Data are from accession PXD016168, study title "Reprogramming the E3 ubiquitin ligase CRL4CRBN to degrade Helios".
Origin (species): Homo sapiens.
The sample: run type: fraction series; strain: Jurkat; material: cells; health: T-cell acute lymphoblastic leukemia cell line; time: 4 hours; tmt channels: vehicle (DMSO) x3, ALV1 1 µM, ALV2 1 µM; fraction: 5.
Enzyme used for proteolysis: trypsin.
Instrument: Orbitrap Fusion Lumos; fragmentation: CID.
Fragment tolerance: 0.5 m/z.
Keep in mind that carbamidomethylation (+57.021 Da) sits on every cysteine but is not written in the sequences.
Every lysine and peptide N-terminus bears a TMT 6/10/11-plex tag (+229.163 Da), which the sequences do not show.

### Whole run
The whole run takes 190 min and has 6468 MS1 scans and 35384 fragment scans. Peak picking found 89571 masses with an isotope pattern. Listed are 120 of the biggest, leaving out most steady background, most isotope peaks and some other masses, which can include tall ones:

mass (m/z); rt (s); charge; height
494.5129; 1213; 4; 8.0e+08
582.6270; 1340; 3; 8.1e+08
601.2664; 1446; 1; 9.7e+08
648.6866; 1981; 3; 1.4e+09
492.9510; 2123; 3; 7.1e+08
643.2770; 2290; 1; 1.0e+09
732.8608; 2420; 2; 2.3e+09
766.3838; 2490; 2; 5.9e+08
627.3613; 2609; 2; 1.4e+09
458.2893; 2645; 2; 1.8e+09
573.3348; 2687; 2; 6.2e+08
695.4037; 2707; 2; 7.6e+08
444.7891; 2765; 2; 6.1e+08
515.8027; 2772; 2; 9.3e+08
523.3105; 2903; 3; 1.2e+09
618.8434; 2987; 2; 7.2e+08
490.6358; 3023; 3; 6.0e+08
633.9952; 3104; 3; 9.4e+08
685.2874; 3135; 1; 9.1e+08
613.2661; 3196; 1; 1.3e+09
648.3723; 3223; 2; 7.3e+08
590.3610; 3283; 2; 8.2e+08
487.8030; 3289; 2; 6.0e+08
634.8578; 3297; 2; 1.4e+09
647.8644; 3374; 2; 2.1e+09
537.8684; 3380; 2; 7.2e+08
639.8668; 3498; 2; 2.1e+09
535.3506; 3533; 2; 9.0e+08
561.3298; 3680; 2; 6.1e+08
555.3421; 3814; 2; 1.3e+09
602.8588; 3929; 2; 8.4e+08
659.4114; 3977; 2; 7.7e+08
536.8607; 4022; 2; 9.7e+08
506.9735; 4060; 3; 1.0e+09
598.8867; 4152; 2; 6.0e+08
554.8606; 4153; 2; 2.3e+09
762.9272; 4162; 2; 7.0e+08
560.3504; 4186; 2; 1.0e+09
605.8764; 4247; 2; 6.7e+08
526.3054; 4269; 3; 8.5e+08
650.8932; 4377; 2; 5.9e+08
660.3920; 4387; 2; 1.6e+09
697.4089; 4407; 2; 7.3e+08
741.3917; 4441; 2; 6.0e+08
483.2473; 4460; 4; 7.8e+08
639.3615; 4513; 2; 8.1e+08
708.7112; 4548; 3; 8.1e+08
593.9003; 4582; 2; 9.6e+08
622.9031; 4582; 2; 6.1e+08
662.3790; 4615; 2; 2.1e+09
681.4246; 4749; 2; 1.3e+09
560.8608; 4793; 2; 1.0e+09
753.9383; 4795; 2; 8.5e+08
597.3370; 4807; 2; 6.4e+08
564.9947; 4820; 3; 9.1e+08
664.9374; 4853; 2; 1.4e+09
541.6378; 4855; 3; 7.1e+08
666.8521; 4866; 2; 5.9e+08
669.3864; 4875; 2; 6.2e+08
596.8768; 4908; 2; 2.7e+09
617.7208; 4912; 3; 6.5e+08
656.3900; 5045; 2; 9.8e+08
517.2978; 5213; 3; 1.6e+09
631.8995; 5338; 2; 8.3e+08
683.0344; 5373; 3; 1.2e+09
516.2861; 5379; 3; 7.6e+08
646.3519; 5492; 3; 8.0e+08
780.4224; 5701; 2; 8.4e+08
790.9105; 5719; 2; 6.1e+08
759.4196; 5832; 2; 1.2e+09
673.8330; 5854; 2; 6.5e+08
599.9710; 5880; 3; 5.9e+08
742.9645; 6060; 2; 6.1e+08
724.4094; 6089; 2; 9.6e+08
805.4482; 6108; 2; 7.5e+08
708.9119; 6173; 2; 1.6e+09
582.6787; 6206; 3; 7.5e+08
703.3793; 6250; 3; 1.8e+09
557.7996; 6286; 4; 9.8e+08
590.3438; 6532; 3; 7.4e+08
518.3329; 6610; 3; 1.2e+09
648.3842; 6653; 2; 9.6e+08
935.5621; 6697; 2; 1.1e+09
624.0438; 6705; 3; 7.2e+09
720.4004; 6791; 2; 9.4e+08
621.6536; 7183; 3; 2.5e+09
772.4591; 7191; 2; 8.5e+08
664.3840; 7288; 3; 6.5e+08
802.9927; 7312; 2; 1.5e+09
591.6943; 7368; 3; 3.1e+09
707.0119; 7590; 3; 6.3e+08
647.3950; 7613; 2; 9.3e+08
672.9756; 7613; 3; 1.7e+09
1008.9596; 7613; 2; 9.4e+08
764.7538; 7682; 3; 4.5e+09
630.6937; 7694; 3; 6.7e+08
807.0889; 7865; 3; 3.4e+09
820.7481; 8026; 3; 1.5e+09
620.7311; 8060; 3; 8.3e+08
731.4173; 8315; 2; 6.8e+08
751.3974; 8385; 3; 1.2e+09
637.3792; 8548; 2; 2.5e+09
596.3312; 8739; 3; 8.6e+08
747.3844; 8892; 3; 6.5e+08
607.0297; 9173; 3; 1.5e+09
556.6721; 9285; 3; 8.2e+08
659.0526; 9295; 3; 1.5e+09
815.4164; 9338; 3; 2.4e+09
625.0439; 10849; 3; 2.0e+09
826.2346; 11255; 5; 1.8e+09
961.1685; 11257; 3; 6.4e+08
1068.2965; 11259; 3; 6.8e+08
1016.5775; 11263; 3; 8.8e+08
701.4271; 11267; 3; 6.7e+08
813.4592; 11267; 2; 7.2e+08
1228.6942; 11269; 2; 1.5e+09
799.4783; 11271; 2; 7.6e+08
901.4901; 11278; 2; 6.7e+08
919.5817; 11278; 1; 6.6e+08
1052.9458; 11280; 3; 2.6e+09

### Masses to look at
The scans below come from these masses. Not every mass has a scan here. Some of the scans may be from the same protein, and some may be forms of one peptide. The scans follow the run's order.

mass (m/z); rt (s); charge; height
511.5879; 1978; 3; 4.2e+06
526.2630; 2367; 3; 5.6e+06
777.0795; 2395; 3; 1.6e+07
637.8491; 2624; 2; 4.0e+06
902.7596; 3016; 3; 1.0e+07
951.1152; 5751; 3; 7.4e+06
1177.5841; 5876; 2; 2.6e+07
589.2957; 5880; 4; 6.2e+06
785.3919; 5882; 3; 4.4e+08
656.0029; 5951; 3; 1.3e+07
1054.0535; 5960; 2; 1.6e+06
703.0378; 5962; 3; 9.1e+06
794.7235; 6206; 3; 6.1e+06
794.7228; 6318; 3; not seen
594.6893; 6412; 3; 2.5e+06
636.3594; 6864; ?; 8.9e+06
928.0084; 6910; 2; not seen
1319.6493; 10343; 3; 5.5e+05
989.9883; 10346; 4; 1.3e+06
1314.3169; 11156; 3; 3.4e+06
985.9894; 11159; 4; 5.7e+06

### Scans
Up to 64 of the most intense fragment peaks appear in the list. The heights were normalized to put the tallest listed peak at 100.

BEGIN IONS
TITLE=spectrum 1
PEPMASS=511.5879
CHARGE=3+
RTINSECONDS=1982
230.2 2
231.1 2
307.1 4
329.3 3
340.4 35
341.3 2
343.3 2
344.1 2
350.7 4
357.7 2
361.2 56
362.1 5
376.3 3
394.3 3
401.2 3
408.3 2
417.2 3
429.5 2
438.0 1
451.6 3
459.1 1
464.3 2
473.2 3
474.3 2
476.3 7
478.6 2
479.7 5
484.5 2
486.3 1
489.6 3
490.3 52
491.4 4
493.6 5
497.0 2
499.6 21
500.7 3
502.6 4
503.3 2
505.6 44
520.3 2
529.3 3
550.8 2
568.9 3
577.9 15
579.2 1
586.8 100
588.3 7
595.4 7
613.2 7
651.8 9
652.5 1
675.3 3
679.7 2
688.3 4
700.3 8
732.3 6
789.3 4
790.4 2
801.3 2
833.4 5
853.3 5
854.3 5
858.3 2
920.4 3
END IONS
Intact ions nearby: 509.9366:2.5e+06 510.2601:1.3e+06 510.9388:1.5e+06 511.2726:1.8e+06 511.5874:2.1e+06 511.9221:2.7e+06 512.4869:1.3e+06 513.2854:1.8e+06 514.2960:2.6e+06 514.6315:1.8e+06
Peak assignments: y(2) +WR (361.2); y(3) +D (476.3); y(4) +H (613.2); y(5) +S (700.3); y(5)^2 (350.7); y(6) +T (801.3); y(6)^2 (401.2); y(7) +G (858.3); y(8)^2 +S (473.2); b(3) +LMN (588.3); b(4) +S (675.3); b(5) +G (732.3); b(6) +T (833.4); b(6)^2 (417.2); b(7) +S (920.4); b(8)^2 +H (529.3); b(9)^2 +D (586.8); b(10)^2 +W (679.7); b(9)-H2O^2 (577.9); p-H2O^3 (505.6); y(2) 13C (362.1)
What it could be:
1. LMNSGTSHDWR [99%]

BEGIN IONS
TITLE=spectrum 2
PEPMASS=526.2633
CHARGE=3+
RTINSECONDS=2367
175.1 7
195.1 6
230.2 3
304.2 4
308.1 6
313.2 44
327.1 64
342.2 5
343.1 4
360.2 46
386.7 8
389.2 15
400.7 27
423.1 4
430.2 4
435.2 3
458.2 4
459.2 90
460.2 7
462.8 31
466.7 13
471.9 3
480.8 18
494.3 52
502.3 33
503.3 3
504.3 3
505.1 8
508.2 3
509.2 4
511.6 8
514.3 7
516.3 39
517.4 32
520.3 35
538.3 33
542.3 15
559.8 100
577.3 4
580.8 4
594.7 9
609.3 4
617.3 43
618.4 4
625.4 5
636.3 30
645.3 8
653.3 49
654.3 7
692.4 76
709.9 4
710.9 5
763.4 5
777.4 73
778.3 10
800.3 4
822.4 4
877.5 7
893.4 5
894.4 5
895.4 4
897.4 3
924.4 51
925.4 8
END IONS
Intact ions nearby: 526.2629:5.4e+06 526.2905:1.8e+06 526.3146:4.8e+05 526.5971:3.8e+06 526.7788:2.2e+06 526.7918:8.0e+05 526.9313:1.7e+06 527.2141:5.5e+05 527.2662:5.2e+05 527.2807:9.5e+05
Peak assignments: y(1) +R (175.1); y(3) +TI (389.2); y(3)^2 (195.1); y(4) +I (502.3); y(6) +CD (777.4); y(7) +F (924.4); y(7)^2 (462.8); y(9)^2 +GH (559.8); b(2) +ND (459.2); b(3) +G (516.3); b(4) +H (653.3); b(4)^2 (327.1); b(5) +F (800.3); b(5)^2 (400.7); b(6)^2 +C (480.8); b(7)^2 +D (538.3); b(8)^2 +I (594.7); b(9)^2 +T (645.3); y(5) or y(10)^2 (617.3); b(9)-H2O^2 or b(4)-NH3 (636.3); p-H2O^3 (520.3); b(2) 13C (460.2); y(4) 13C (503.3); b(4) 13C (654.3); y(6) 13C (778.3); y(7) 13C (925.4)
What it could be:
1. NDGHFCDITIR [99%]

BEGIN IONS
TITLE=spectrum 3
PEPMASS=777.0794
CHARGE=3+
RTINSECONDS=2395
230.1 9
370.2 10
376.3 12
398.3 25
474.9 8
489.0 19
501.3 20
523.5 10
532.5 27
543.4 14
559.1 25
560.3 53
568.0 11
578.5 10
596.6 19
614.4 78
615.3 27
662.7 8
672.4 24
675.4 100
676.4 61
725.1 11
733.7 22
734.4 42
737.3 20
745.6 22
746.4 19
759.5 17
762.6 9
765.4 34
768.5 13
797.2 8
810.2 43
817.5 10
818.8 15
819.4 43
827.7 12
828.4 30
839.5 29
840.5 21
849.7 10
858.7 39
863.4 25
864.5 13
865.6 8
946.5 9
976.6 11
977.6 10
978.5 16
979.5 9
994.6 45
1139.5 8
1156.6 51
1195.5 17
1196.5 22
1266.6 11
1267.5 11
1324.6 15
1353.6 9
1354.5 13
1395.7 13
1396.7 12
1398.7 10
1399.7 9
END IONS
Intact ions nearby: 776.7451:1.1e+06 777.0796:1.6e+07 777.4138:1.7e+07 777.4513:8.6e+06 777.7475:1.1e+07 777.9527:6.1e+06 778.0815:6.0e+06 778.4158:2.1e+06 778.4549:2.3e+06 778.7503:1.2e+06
Peak assignments: y(1) +K (376.3); y(3) +TT (578.5); y(4) +P (675.4); y(6) +ST (863.4); y(7) +D (978.5); y(9) +GC (1195.5); y(10) +A (1266.6); y(11) +S (1353.6); y(13)^2 +QH (810.2); y(14)^2 +P (858.7); b(3) +SAL (501.3); b(4) +I (614.4); b(6) +PQ (839.5); b(7) +H (976.6); b(7)^2 (489.0); b(8)^2 +S (532.5); b(9)^2 +A (568.0); b(10)^2 +G (596.6); b(12)^2 +CD (733.7); y(3)-H2O (560.3); b(2)-H2O (370.2); b(13)-H2O^2 (768.5); b(14)-H2O^2 or b(14)-NH3^2 (819.4); b(4) 13C (615.3); y(6) 13C (864.5); y(7) 13C (979.5); y(10) 13C (1267.5)
What it could be:
1. SALIPQHSAGCDSTPTTK [99%]

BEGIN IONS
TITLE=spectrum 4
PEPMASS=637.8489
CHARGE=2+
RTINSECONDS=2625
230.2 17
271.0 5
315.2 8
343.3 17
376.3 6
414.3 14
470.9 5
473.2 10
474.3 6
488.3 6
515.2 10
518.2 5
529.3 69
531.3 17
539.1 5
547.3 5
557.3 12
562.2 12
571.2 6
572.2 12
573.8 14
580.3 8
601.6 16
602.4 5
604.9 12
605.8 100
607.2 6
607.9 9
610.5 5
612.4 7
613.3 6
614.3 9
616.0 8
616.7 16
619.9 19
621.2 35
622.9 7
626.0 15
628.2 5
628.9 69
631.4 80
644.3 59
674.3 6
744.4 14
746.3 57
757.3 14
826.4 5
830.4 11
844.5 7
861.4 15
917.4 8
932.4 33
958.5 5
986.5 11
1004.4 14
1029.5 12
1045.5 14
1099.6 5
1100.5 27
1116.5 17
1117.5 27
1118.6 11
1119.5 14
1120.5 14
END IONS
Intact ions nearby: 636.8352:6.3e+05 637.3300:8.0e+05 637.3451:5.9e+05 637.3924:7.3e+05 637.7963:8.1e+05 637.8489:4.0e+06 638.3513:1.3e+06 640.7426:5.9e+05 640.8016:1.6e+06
Peak assignments: y(5) (518.2); y(6) +L (631.4); y(7) +D (746.3); y(8) +D (861.4); y(9) +A (932.4); b(1) +L (343.3); b(2) +A (414.3); b(3) +D (529.3); b(4) +D (644.3); b(5) +L (757.3); b(6) +S (844.5); b(7) +N (958.5); b(8) +A (1029.5); b(9) +A (1100.5); y(6)-NH3 (614.3); b(6)-H2O (826.4); a(1) (315.2); p-H2O^2 (628.9)
What it could be:
1. LADDLSNAAR [99%]

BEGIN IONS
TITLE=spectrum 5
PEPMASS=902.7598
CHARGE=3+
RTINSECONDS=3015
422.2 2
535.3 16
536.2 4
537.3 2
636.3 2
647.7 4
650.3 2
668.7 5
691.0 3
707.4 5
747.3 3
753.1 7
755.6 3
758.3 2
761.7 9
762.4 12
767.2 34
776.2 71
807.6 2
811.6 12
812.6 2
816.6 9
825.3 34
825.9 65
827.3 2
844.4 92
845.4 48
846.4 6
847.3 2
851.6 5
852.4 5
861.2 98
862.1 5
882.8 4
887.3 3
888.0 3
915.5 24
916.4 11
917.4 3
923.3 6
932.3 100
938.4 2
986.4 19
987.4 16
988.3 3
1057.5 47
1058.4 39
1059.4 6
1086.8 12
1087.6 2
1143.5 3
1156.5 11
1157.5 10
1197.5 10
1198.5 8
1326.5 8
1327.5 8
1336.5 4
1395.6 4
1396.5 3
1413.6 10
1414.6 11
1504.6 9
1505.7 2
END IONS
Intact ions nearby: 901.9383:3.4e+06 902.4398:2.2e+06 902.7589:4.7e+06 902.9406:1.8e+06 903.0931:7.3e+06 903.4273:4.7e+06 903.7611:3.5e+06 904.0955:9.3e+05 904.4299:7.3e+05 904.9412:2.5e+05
Peak assignments: y(3) +CSR (422.2); y(5) +DI (650.3); y(6) +P (747.3); y(7) +P (844.4); y(8) +A (915.5); y(9) +A (986.4); y(10) +A (1057.5); y(11) +V (1156.5); b(4) (636.3); b(5) +A (707.4); b(8) +GSS (938.4); b(11) +GSD (1197.5); b(12) +E (1326.5); b(13) +S (1413.6); b(14)^2 +H (776.2); b(15)^2 +V (825.3); b(16)^2 +A (861.2); b(18)^2 +AA (932.3); b(13)-H2O (1395.6); b(15)-H2O^2 (816.6); y(4) or b(3) (535.3); b(21)^2 or y(22)^2 (1086.8); y(7) 13C (845.4); y(8) 13C (916.4); y(10) 13C (1058.4); y(11) 13C (1157.5); b(11) 13C (1198.5); b(12) 13C (1327.5); b(13)-H2O 13C (1396.5)
What it could be:
1. AFSTAGSSGSDESHVAAAPPDICSR [99%]

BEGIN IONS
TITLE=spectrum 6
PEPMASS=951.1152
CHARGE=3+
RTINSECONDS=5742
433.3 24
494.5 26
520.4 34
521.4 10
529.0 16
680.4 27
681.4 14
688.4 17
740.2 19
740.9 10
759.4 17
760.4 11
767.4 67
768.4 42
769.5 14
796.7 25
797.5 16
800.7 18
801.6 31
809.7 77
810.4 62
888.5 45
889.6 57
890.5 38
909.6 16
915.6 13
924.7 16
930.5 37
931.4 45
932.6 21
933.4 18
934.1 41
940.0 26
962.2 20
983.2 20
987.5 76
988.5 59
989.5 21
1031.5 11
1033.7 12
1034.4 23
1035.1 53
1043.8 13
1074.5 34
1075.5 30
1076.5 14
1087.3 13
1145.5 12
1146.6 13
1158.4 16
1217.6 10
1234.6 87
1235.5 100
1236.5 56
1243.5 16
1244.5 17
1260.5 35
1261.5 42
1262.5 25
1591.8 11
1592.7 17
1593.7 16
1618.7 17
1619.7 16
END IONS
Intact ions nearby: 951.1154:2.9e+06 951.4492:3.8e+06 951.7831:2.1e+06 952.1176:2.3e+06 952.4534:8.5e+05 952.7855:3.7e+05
Peak assignments: y(2) +GK (433.3); y(3) +S (520.4); y(4) +C (680.4); y(5) +S (767.4); y(6) +Y (930.5); y(7) +T (1031.5); y(8) +N (1145.5); y(9) +D (1260.5); y(12)^2 +PFI (809.7); y(13)^2 +C (889.6); b(4) (688.4); b(5) +A (759.4); b(6) +E (888.5); b(7) +V (987.5); b(7)^2 (494.5); b(8) +S (1074.5); b(9) +C (1234.6); b(11)^2 +PF (740.2); b(12) +I (1591.8); b(12)^2 (796.7); y(9)-NH3 (1243.5); b(9)-NH3 (1217.6); y(3) 13C (521.4); y(4) 13C (681.4); b(5) 13C (760.4); y(5) 13C (768.4); b(7) 13C (988.5)
What it could be:
1. NSQEAEVSCPFIDNTYSCSGK [99%]

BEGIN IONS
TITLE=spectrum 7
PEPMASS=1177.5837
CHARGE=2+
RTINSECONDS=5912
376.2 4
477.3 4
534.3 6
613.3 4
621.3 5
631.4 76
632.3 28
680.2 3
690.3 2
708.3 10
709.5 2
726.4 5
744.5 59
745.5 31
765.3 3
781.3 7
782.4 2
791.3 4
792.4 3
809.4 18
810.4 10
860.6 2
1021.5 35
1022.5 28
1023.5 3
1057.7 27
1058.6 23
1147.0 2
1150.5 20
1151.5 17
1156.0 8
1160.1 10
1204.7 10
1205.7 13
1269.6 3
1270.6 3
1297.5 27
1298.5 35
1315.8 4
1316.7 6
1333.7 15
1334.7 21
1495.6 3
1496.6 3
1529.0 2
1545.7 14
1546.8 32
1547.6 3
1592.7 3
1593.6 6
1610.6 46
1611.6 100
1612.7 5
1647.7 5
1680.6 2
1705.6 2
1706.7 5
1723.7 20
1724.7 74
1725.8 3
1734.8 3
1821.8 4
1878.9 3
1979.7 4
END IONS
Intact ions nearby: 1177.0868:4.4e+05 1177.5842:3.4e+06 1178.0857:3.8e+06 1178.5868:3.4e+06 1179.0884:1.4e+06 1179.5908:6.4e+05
Peak assignments: y(1) +K (376.2); y(4) +PGT (631.4); y(5) +I (744.5); y(8) +PTD (1057.7); y(9) +F (1204.7); y(10) +E (1333.7); y(12) +PD (1545.7); b(4) (621.3); b(5) +S (708.3); b(6) +T (809.4); b(8) +PD (1021.5); b(9) +E (1150.5); b(10) +F (1297.5); b(12) +PT (1495.6); b(13) +D (1610.6); b(14) +I (1723.7); y(4)-H2O (613.3); y(5)-H2O (726.4); y(10)-H2O (1315.8); y(10)-NH3 (1316.7); b(5)-H2O (690.3); b(6)-H2O (791.3); b(13)-H2O (1592.7); b(13)-NH3 (1593.6); b(14)-H2O (1705.6); a(5) (680.2); a(6) (781.3); a(10) (1269.6); y(4) 13C (632.3); b(5) 13C (709.5); y(5) 13C (745.5); b(6) 13C (810.4); b(8) 13C (1022.5); y(8) 13C (1058.6); b(9) 13C (1151.5); b(12) 13C (1496.6)
What it could be:
1. SCGSSTPDEFPTDIPGTK [99%]

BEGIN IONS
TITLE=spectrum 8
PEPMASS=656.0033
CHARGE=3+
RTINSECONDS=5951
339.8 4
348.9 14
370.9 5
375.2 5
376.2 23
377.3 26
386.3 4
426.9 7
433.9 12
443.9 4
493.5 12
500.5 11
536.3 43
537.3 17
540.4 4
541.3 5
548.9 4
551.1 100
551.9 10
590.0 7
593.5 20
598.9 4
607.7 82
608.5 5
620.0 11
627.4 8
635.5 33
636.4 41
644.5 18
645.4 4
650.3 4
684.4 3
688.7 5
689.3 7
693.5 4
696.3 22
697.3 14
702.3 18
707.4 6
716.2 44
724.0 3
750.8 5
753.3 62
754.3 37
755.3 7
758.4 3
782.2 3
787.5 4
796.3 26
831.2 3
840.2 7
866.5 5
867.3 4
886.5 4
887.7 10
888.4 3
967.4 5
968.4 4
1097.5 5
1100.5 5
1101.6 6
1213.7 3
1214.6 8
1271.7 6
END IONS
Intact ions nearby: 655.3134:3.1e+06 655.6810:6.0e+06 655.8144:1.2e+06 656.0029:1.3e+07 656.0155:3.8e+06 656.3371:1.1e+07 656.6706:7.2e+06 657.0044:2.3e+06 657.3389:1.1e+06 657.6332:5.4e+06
Peak assignments: y(1) +K (376.2); y(2) +C (536.3); y(3) +C (696.3); y(3)^2 (348.9); y(4) +G (753.3); y(5) +L (866.5); y(5)^2 (433.9); y(7)^2 +DD (548.9); b(4) (684.4); b(5)^2 +S (386.3); b(7)^2 +VD (493.5); b(8) +D (1100.5); b(8)^2 (551.1); b(9) +L (1213.7); b(9)^2 (607.7); b(10)^2 +G (635.5); b(11)^2 +C (716.2); b(12)^2 +C (796.3); y(4)^2 or b(5)-H2O^2 (377.3); y(4) 13C (754.3)
What it could be:
1. HLGFSVDDLGCCK [99%]

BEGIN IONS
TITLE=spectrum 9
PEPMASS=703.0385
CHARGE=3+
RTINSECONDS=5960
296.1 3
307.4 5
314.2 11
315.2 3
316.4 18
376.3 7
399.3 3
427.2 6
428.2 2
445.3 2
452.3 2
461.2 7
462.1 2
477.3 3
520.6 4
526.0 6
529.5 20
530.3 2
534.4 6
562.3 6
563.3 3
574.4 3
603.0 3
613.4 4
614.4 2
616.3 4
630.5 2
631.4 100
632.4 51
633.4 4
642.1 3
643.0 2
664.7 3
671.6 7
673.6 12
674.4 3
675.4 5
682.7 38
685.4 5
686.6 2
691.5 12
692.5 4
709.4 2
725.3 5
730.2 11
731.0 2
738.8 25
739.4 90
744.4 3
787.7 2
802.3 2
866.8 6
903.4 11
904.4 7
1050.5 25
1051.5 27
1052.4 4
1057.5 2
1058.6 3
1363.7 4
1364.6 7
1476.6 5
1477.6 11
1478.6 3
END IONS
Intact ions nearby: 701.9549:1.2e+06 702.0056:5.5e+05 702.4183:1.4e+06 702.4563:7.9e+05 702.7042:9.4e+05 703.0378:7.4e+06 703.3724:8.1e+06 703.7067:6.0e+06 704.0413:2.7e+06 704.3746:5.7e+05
Compared with scan 7, this peptide measures about 247.06 Da lighter. Shared peaks include scan 7's y(1), y(4), y(5) and y(8). Shifted by that mass: that scan's b(5) to 461.2 (b(3) here), b(6) to 562.3 (b(4) here), b(9) to 903.4 (b(7) here), b(10) to 1050.5 (b(8) here), b(13) to 1363.7 (b(11) here).
Peak assignments: y(1) +K (376.3); y(2) +T (477.3); y(3) +G (534.4); y(4) +P (631.4); y(4)^2 (316.4); y(5) +I (744.4); y(8) +PTD (1057.5); y(8)^2 (529.5); y(9)^2 +F (603.0); b(3) +GSS (461.2); b(4) +T (562.3); b(7) +PDE (903.4); b(8) +F (1050.5); b(8)^2 (526.0); b(9)^2 +P (574.4); b(11) +TD (1363.7); b(11)^2 (682.7); b(12) +I (1476.6); b(12)^2 (738.8); y(4)-H2O (613.4); b(11)-H2O^2 (673.6); b(12)-H2O^2 or b(12)-NH3^2 (730.2); b(3) 13C (462.1); b(4) 13C (563.3); y(4)-H2O 13C (614.4); y(4) 13C (632.4); b(7) 13C (904.4)
What it could be:
1. GSSTPDEFPTDIPGTK [99%]

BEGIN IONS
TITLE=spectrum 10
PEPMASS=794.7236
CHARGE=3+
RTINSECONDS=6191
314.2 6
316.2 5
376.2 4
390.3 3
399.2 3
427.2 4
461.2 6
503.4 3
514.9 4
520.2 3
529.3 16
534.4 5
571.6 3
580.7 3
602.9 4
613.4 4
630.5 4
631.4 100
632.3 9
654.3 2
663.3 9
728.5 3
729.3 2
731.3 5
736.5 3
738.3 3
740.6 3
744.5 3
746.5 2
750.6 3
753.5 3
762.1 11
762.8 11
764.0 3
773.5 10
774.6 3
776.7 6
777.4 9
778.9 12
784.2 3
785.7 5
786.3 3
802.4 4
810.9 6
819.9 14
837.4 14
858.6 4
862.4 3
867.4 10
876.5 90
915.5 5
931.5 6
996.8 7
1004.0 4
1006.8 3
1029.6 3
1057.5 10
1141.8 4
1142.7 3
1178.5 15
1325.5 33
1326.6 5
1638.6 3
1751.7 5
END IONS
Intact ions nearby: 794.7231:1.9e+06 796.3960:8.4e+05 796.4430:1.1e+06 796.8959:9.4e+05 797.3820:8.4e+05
Peak assignments: y(1) +K (376.2); y(4) +PGT (631.4); y(4)^2 (316.2); y(5) +I (744.5); y(8) +PTD (1057.5); y(8)^2 (529.3); y(9)^2 +F (602.9); y(12)^2 +PDE (773.5); b(6) (837.4); b(9) +PDE (1178.5); b(10) +F (1325.5); b(10)^2 (663.3); b(12)^2 +PT (762.1); b(13) +D (1638.6); b(13)^2 (819.9); b(14) +I (1751.7); b(14)^2 (876.5); b(17)^2 +PGT (1004.0); y(4)-H2O (613.4); b(9)-H2O^2 (580.7); b(10)-H2O^2 (654.3); b(12)-H2O^2 (753.5); b(13)-H2O^2 (810.9); y(14)^2 or b(14)-H2O^2 (867.4); y(4) 13C (632.3); b(10) 13C (1326.6)
What it could be:
1. SCGS(fo)STPDEFPTDIPGTK [40%]
2. S(fo)CGSSTPDEFPTDIPGTK [40%]
3. SCGSS(fo)TPDEFPTDIPGTK [10%]
4. something else [10%]

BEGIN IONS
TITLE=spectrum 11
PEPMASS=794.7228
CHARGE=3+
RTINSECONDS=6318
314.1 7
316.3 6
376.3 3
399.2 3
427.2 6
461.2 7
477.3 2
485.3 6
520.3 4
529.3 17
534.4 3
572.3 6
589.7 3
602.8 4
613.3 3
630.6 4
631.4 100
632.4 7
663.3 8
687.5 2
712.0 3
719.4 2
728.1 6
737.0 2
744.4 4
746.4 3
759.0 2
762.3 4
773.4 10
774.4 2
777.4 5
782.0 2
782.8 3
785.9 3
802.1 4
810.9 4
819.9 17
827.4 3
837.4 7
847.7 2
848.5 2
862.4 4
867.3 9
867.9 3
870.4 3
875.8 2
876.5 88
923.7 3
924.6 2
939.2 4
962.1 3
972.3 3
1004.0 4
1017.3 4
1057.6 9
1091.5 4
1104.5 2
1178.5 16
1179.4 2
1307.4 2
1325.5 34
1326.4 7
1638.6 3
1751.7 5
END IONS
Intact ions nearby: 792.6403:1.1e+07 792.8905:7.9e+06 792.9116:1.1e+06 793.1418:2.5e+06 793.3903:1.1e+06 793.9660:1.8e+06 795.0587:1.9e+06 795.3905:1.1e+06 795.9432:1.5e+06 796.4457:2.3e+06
Peak assignments: y(1) +K (376.3); y(3) +GT (534.4); y(4) +P (631.4); y(5) +I (744.4); y(8) +PTD (1057.6); y(8)^2 (529.3); y(9)^2 +F (602.8); y(12)^2 +PDE (773.4); b(6) (837.4); b(9) +PDE (1178.5); b(9)^2 (589.7); b(10) +F (1325.5); b(10)^2 (663.3); b(11)^2 +P (712.0); b(12)^2 +T (762.3); b(13) +D (1638.6); b(13)^2 (819.9); b(14) +I (1751.7); b(14)^2 (876.5); b(17)^2 +PGT (1004.0); y(4)-H2O (613.3); b(13)-H2O^2 (810.9); y(14)^2 or b(14)-H2O^2 (867.3); y(4) 13C (632.4); b(9) 13C (1179.4); b(10) 13C (1326.4)
What it could be:
1. S(fo)CGSSTPDEFPTDIPGTK [50%]
2. SCGS(fo)STPDEFPTDIPGTK [25%]
3. SCGSS(fo)TPDEFPTDIPGTK [10%]
4. something else [15%]

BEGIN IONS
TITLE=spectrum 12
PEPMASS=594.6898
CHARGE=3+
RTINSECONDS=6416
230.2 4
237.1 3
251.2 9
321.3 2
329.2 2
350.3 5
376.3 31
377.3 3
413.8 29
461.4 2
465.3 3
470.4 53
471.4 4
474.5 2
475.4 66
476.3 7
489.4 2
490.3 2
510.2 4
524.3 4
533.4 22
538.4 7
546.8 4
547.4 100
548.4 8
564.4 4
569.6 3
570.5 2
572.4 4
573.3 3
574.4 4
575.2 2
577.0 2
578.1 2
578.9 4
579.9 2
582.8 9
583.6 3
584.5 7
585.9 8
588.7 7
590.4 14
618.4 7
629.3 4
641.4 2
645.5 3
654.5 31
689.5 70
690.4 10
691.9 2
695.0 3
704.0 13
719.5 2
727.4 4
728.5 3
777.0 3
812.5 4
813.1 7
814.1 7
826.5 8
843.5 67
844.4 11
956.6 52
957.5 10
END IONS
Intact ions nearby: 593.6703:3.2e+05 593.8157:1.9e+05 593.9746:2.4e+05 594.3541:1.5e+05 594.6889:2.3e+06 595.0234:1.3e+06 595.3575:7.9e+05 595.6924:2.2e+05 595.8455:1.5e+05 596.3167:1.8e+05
Peak assignments: y(1) +K (376.3); y(2) +V (475.4); y(3) +D (590.4); y(4) +V (689.5); y(5) +H (826.5); y(6)^2 +L (470.4); y(11)^2 (691.9); y(12)^2 +A (727.4); b(1) +V (329.2); b(4) +AAL (584.5); b(5) +G (641.4); b(7) +SD (843.5); b(8) +L (956.6); b(9)^2 +H (547.4); b(11)^2 +VD (654.5); b(12)^2 +V (704.0); y(3)-H2O (572.4); y(1) 13C (377.3); y(2) 13C (476.3); y(4) 13C (690.4); b(7) 13C (844.4); b(8) 13C (957.5)
What it could be:
1. VAALGSDLHVDVK [99%]

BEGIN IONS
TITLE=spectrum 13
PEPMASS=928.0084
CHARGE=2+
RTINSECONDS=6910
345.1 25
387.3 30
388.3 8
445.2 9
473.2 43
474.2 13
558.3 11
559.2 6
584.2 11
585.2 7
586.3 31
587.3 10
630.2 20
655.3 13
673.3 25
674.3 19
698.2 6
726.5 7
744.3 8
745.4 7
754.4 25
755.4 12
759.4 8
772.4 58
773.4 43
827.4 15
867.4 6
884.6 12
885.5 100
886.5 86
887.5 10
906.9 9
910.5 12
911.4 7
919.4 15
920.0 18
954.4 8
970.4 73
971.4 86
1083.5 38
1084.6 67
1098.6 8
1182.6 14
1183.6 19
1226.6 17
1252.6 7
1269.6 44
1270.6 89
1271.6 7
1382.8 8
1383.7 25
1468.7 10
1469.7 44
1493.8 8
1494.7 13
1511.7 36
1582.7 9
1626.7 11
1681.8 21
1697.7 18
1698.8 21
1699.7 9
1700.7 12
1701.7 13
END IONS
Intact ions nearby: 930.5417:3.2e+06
Peak assignments: y(3) +LVR (387.3); y(5) +QD (630.2); y(6) +E (759.4); y(8) +PN (970.4); y(9) +L (1083.5); y(10) +V (1182.6); y(11) +S (1269.6); y(12) +I (1382.8); b(1) +D (345.1); b(2) +Q (473.2); b(3) +I (586.3); b(4) +S (673.3); b(5) +V (772.4); b(6) +L (885.5); b(11) (1468.7); y(11)-NH3 (1252.6); y(13)-NH3 (1493.8); b(4)-H2O (655.3); b(5)-H2O (754.4); b(6)-H2O (867.4); a(2) (445.2); a(3) (558.3); a(5) (744.3); y(3) 13C (388.3); b(2) 13C (474.2); b(3) 13C (587.3)
What it could be:
1. DQISVLPNEQDLVR [99%]

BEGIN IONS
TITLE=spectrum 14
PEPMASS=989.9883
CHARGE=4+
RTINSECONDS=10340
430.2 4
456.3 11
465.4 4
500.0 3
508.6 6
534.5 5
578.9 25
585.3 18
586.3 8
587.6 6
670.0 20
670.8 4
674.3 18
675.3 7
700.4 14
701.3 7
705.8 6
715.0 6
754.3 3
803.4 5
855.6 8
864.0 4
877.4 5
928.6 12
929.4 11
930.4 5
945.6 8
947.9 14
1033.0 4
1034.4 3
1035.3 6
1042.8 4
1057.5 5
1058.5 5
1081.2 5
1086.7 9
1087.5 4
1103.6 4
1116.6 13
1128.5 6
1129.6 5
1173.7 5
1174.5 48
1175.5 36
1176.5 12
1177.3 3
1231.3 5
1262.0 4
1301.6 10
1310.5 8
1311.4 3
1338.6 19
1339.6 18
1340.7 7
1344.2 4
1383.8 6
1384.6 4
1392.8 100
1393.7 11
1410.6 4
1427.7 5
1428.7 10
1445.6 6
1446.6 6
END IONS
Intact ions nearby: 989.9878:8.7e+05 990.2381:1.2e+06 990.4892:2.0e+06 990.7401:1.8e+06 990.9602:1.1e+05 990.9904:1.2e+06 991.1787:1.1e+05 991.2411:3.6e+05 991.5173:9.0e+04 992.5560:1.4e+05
Peak assignments: y(5) (585.3); y(6) +D (700.4); y(8) +DI (928.6); y(9) +E (1057.5); y(10) +A (1128.5); y(12) +PL (1338.6); y(12)^2 (670.0); y(18)^2 (947.9); y(20)^2 +SS (1034.4); y(28)^2 (1427.7); b(2) +AE (430.2); b(4) +PM(ox) (674.3); b(9) (1103.6); b(10) +A (1174.5); b(20)^2 (1081.2); b(25)-H2O^2 or b(25)-NH3^2 (1301.6); y(5) 13C (586.3); b(4) 13C (675.3); y(6) 13C (701.3); y(10) 13C (1129.6); b(10) 13C (1175.5); y(12) 13C (1339.6)
What it could be:
1. AEPM(ox)PSASSAPPASSLYSSPVNSSAPLAEDIDPELAR [90%]

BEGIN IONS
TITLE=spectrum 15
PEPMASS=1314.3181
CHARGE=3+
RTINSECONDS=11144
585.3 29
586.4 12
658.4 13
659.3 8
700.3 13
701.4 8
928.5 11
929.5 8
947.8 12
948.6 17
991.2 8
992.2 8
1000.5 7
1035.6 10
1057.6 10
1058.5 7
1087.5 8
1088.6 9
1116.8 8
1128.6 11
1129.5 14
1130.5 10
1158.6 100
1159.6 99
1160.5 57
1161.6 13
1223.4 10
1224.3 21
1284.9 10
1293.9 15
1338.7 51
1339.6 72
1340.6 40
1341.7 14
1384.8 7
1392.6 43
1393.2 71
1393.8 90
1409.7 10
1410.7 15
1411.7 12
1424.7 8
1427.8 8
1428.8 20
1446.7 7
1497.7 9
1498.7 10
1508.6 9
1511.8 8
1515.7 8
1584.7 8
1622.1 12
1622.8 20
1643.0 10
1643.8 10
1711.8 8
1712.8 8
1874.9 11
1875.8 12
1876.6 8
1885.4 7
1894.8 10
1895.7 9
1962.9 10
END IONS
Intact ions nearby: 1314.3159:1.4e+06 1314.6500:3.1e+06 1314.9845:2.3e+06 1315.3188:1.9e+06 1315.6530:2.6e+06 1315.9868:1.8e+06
Relative to scan 14, the neutral mass is about 15.99 Da lighter. Recurring here: scan 14's y(5), y(6), y(8), y(9), y(10), y(12), y(18)^2 and y(28)^2. Moved by the same mass: that scan's b(4) to 658.4, b(9) to 1087.5, b(10) to 1158.6.
Peak assignments: y(5) (585.3); y(6) +D (700.3); y(8) +DI (928.5); y(9) +E (1057.6); y(10) +A (1128.6); y(12) +PL (1338.7); y(13) +A (1409.7); y(18)^2 (947.8); y(19)^2 +S (991.2); y(27)^2 (1392.6); y(28)^2 +A (1427.8); b(4) (658.4); b(8) (1000.5); b(9) +S (1087.5); b(10) +A (1158.6); b(23)^2 (1223.4); y(32)-H2O^2 (1584.7); b(36)-H2O^2 (1874.9); y(5) 13C (586.4); y(8) 13C (929.5); y(9) 13C (1058.5)
What it could be:
1. AEPMPSASSAPPASSLYSSPVNSSAPLAEDIDPELAR [90%]

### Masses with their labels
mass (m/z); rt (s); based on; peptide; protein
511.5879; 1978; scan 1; LMNSGTSHDWR; TAF2
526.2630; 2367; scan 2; NDGHFCDITIR; ZBTB44
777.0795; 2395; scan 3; SALIPQHSAGCDSTPTTK; TAF2
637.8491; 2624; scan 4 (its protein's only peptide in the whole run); LADDLSNAAR; MRS2 (rests on one peptide)
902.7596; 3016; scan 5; AFSTAGSSGSDESHVAAAPPDICSR; MMADHC
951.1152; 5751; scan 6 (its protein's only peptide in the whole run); NSQEAEVSCPFIDNTYSCSGK; RBCK1 (rests on one peptide)
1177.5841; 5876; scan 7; SCGSSTPDEFPTDIPGTK; EIF2S3
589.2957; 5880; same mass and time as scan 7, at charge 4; SCGSSTPDEFPTDIPGTK; EIF2S3
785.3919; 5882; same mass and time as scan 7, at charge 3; SCGSSTPDEFPTDIPGTK; EIF2S3
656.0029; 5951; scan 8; HLGFSVDDLGCCK; MMADHC
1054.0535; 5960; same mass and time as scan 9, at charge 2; GSSTPDEFPTDIPGTK; EIF2S3
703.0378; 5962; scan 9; GSSTPDEFPTDIPGTK; EIF2S3
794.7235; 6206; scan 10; SCGS(fo)STPDEFPTDIPGTK (site uncertain); EIF2S3
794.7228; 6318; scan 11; S(fo)CGSSTPDEFPTDIPGTK (site uncertain); EIF2S3
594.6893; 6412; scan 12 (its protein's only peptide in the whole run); VAALGSDLHVDVK; BTN3A1 (rests on one peptide)
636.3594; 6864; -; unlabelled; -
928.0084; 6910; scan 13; DQISVLPNEQDLVR; SPAG9
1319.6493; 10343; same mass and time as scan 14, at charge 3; AEPM(ox)PSASSAPPASSLYSSPVNSSAPLAEDIDPELAR; HGS
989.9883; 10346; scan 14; AEPM(ox)PSASSAPPASSLYSSPVNSSAPLAEDIDPELAR; HGS
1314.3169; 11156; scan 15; AEPMPSASSAPPASSLYSSPVNSSAPLAEDIDPELAR; HGS
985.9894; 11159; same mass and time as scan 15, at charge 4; AEPMPSASSAPPASSLYSSPVNSSAPLAEDIDPELAR; HGS

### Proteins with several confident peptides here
- Scans 1 and 3: 2 peptides of Transcription initiation factor TFIID subunit 2 (TAF2, Q6P1X5). These scans cover residues 956-966 and 1083-1100 of its 1199 residues.
- Scans 5 and 8: 2 peptides of Cobalamin trafficking protein CblD (MMADHC, Q9H3L0). These scans cover residues 30-54 and 251-263 of its 296 residues.
- Scans 7, 9, 10 and 11: 2 peptides of Eukaryotic translation initiation factor 2 subunit 3 (EIF2S3, P41091). These scans cover residues 104-121 of its 472 residues.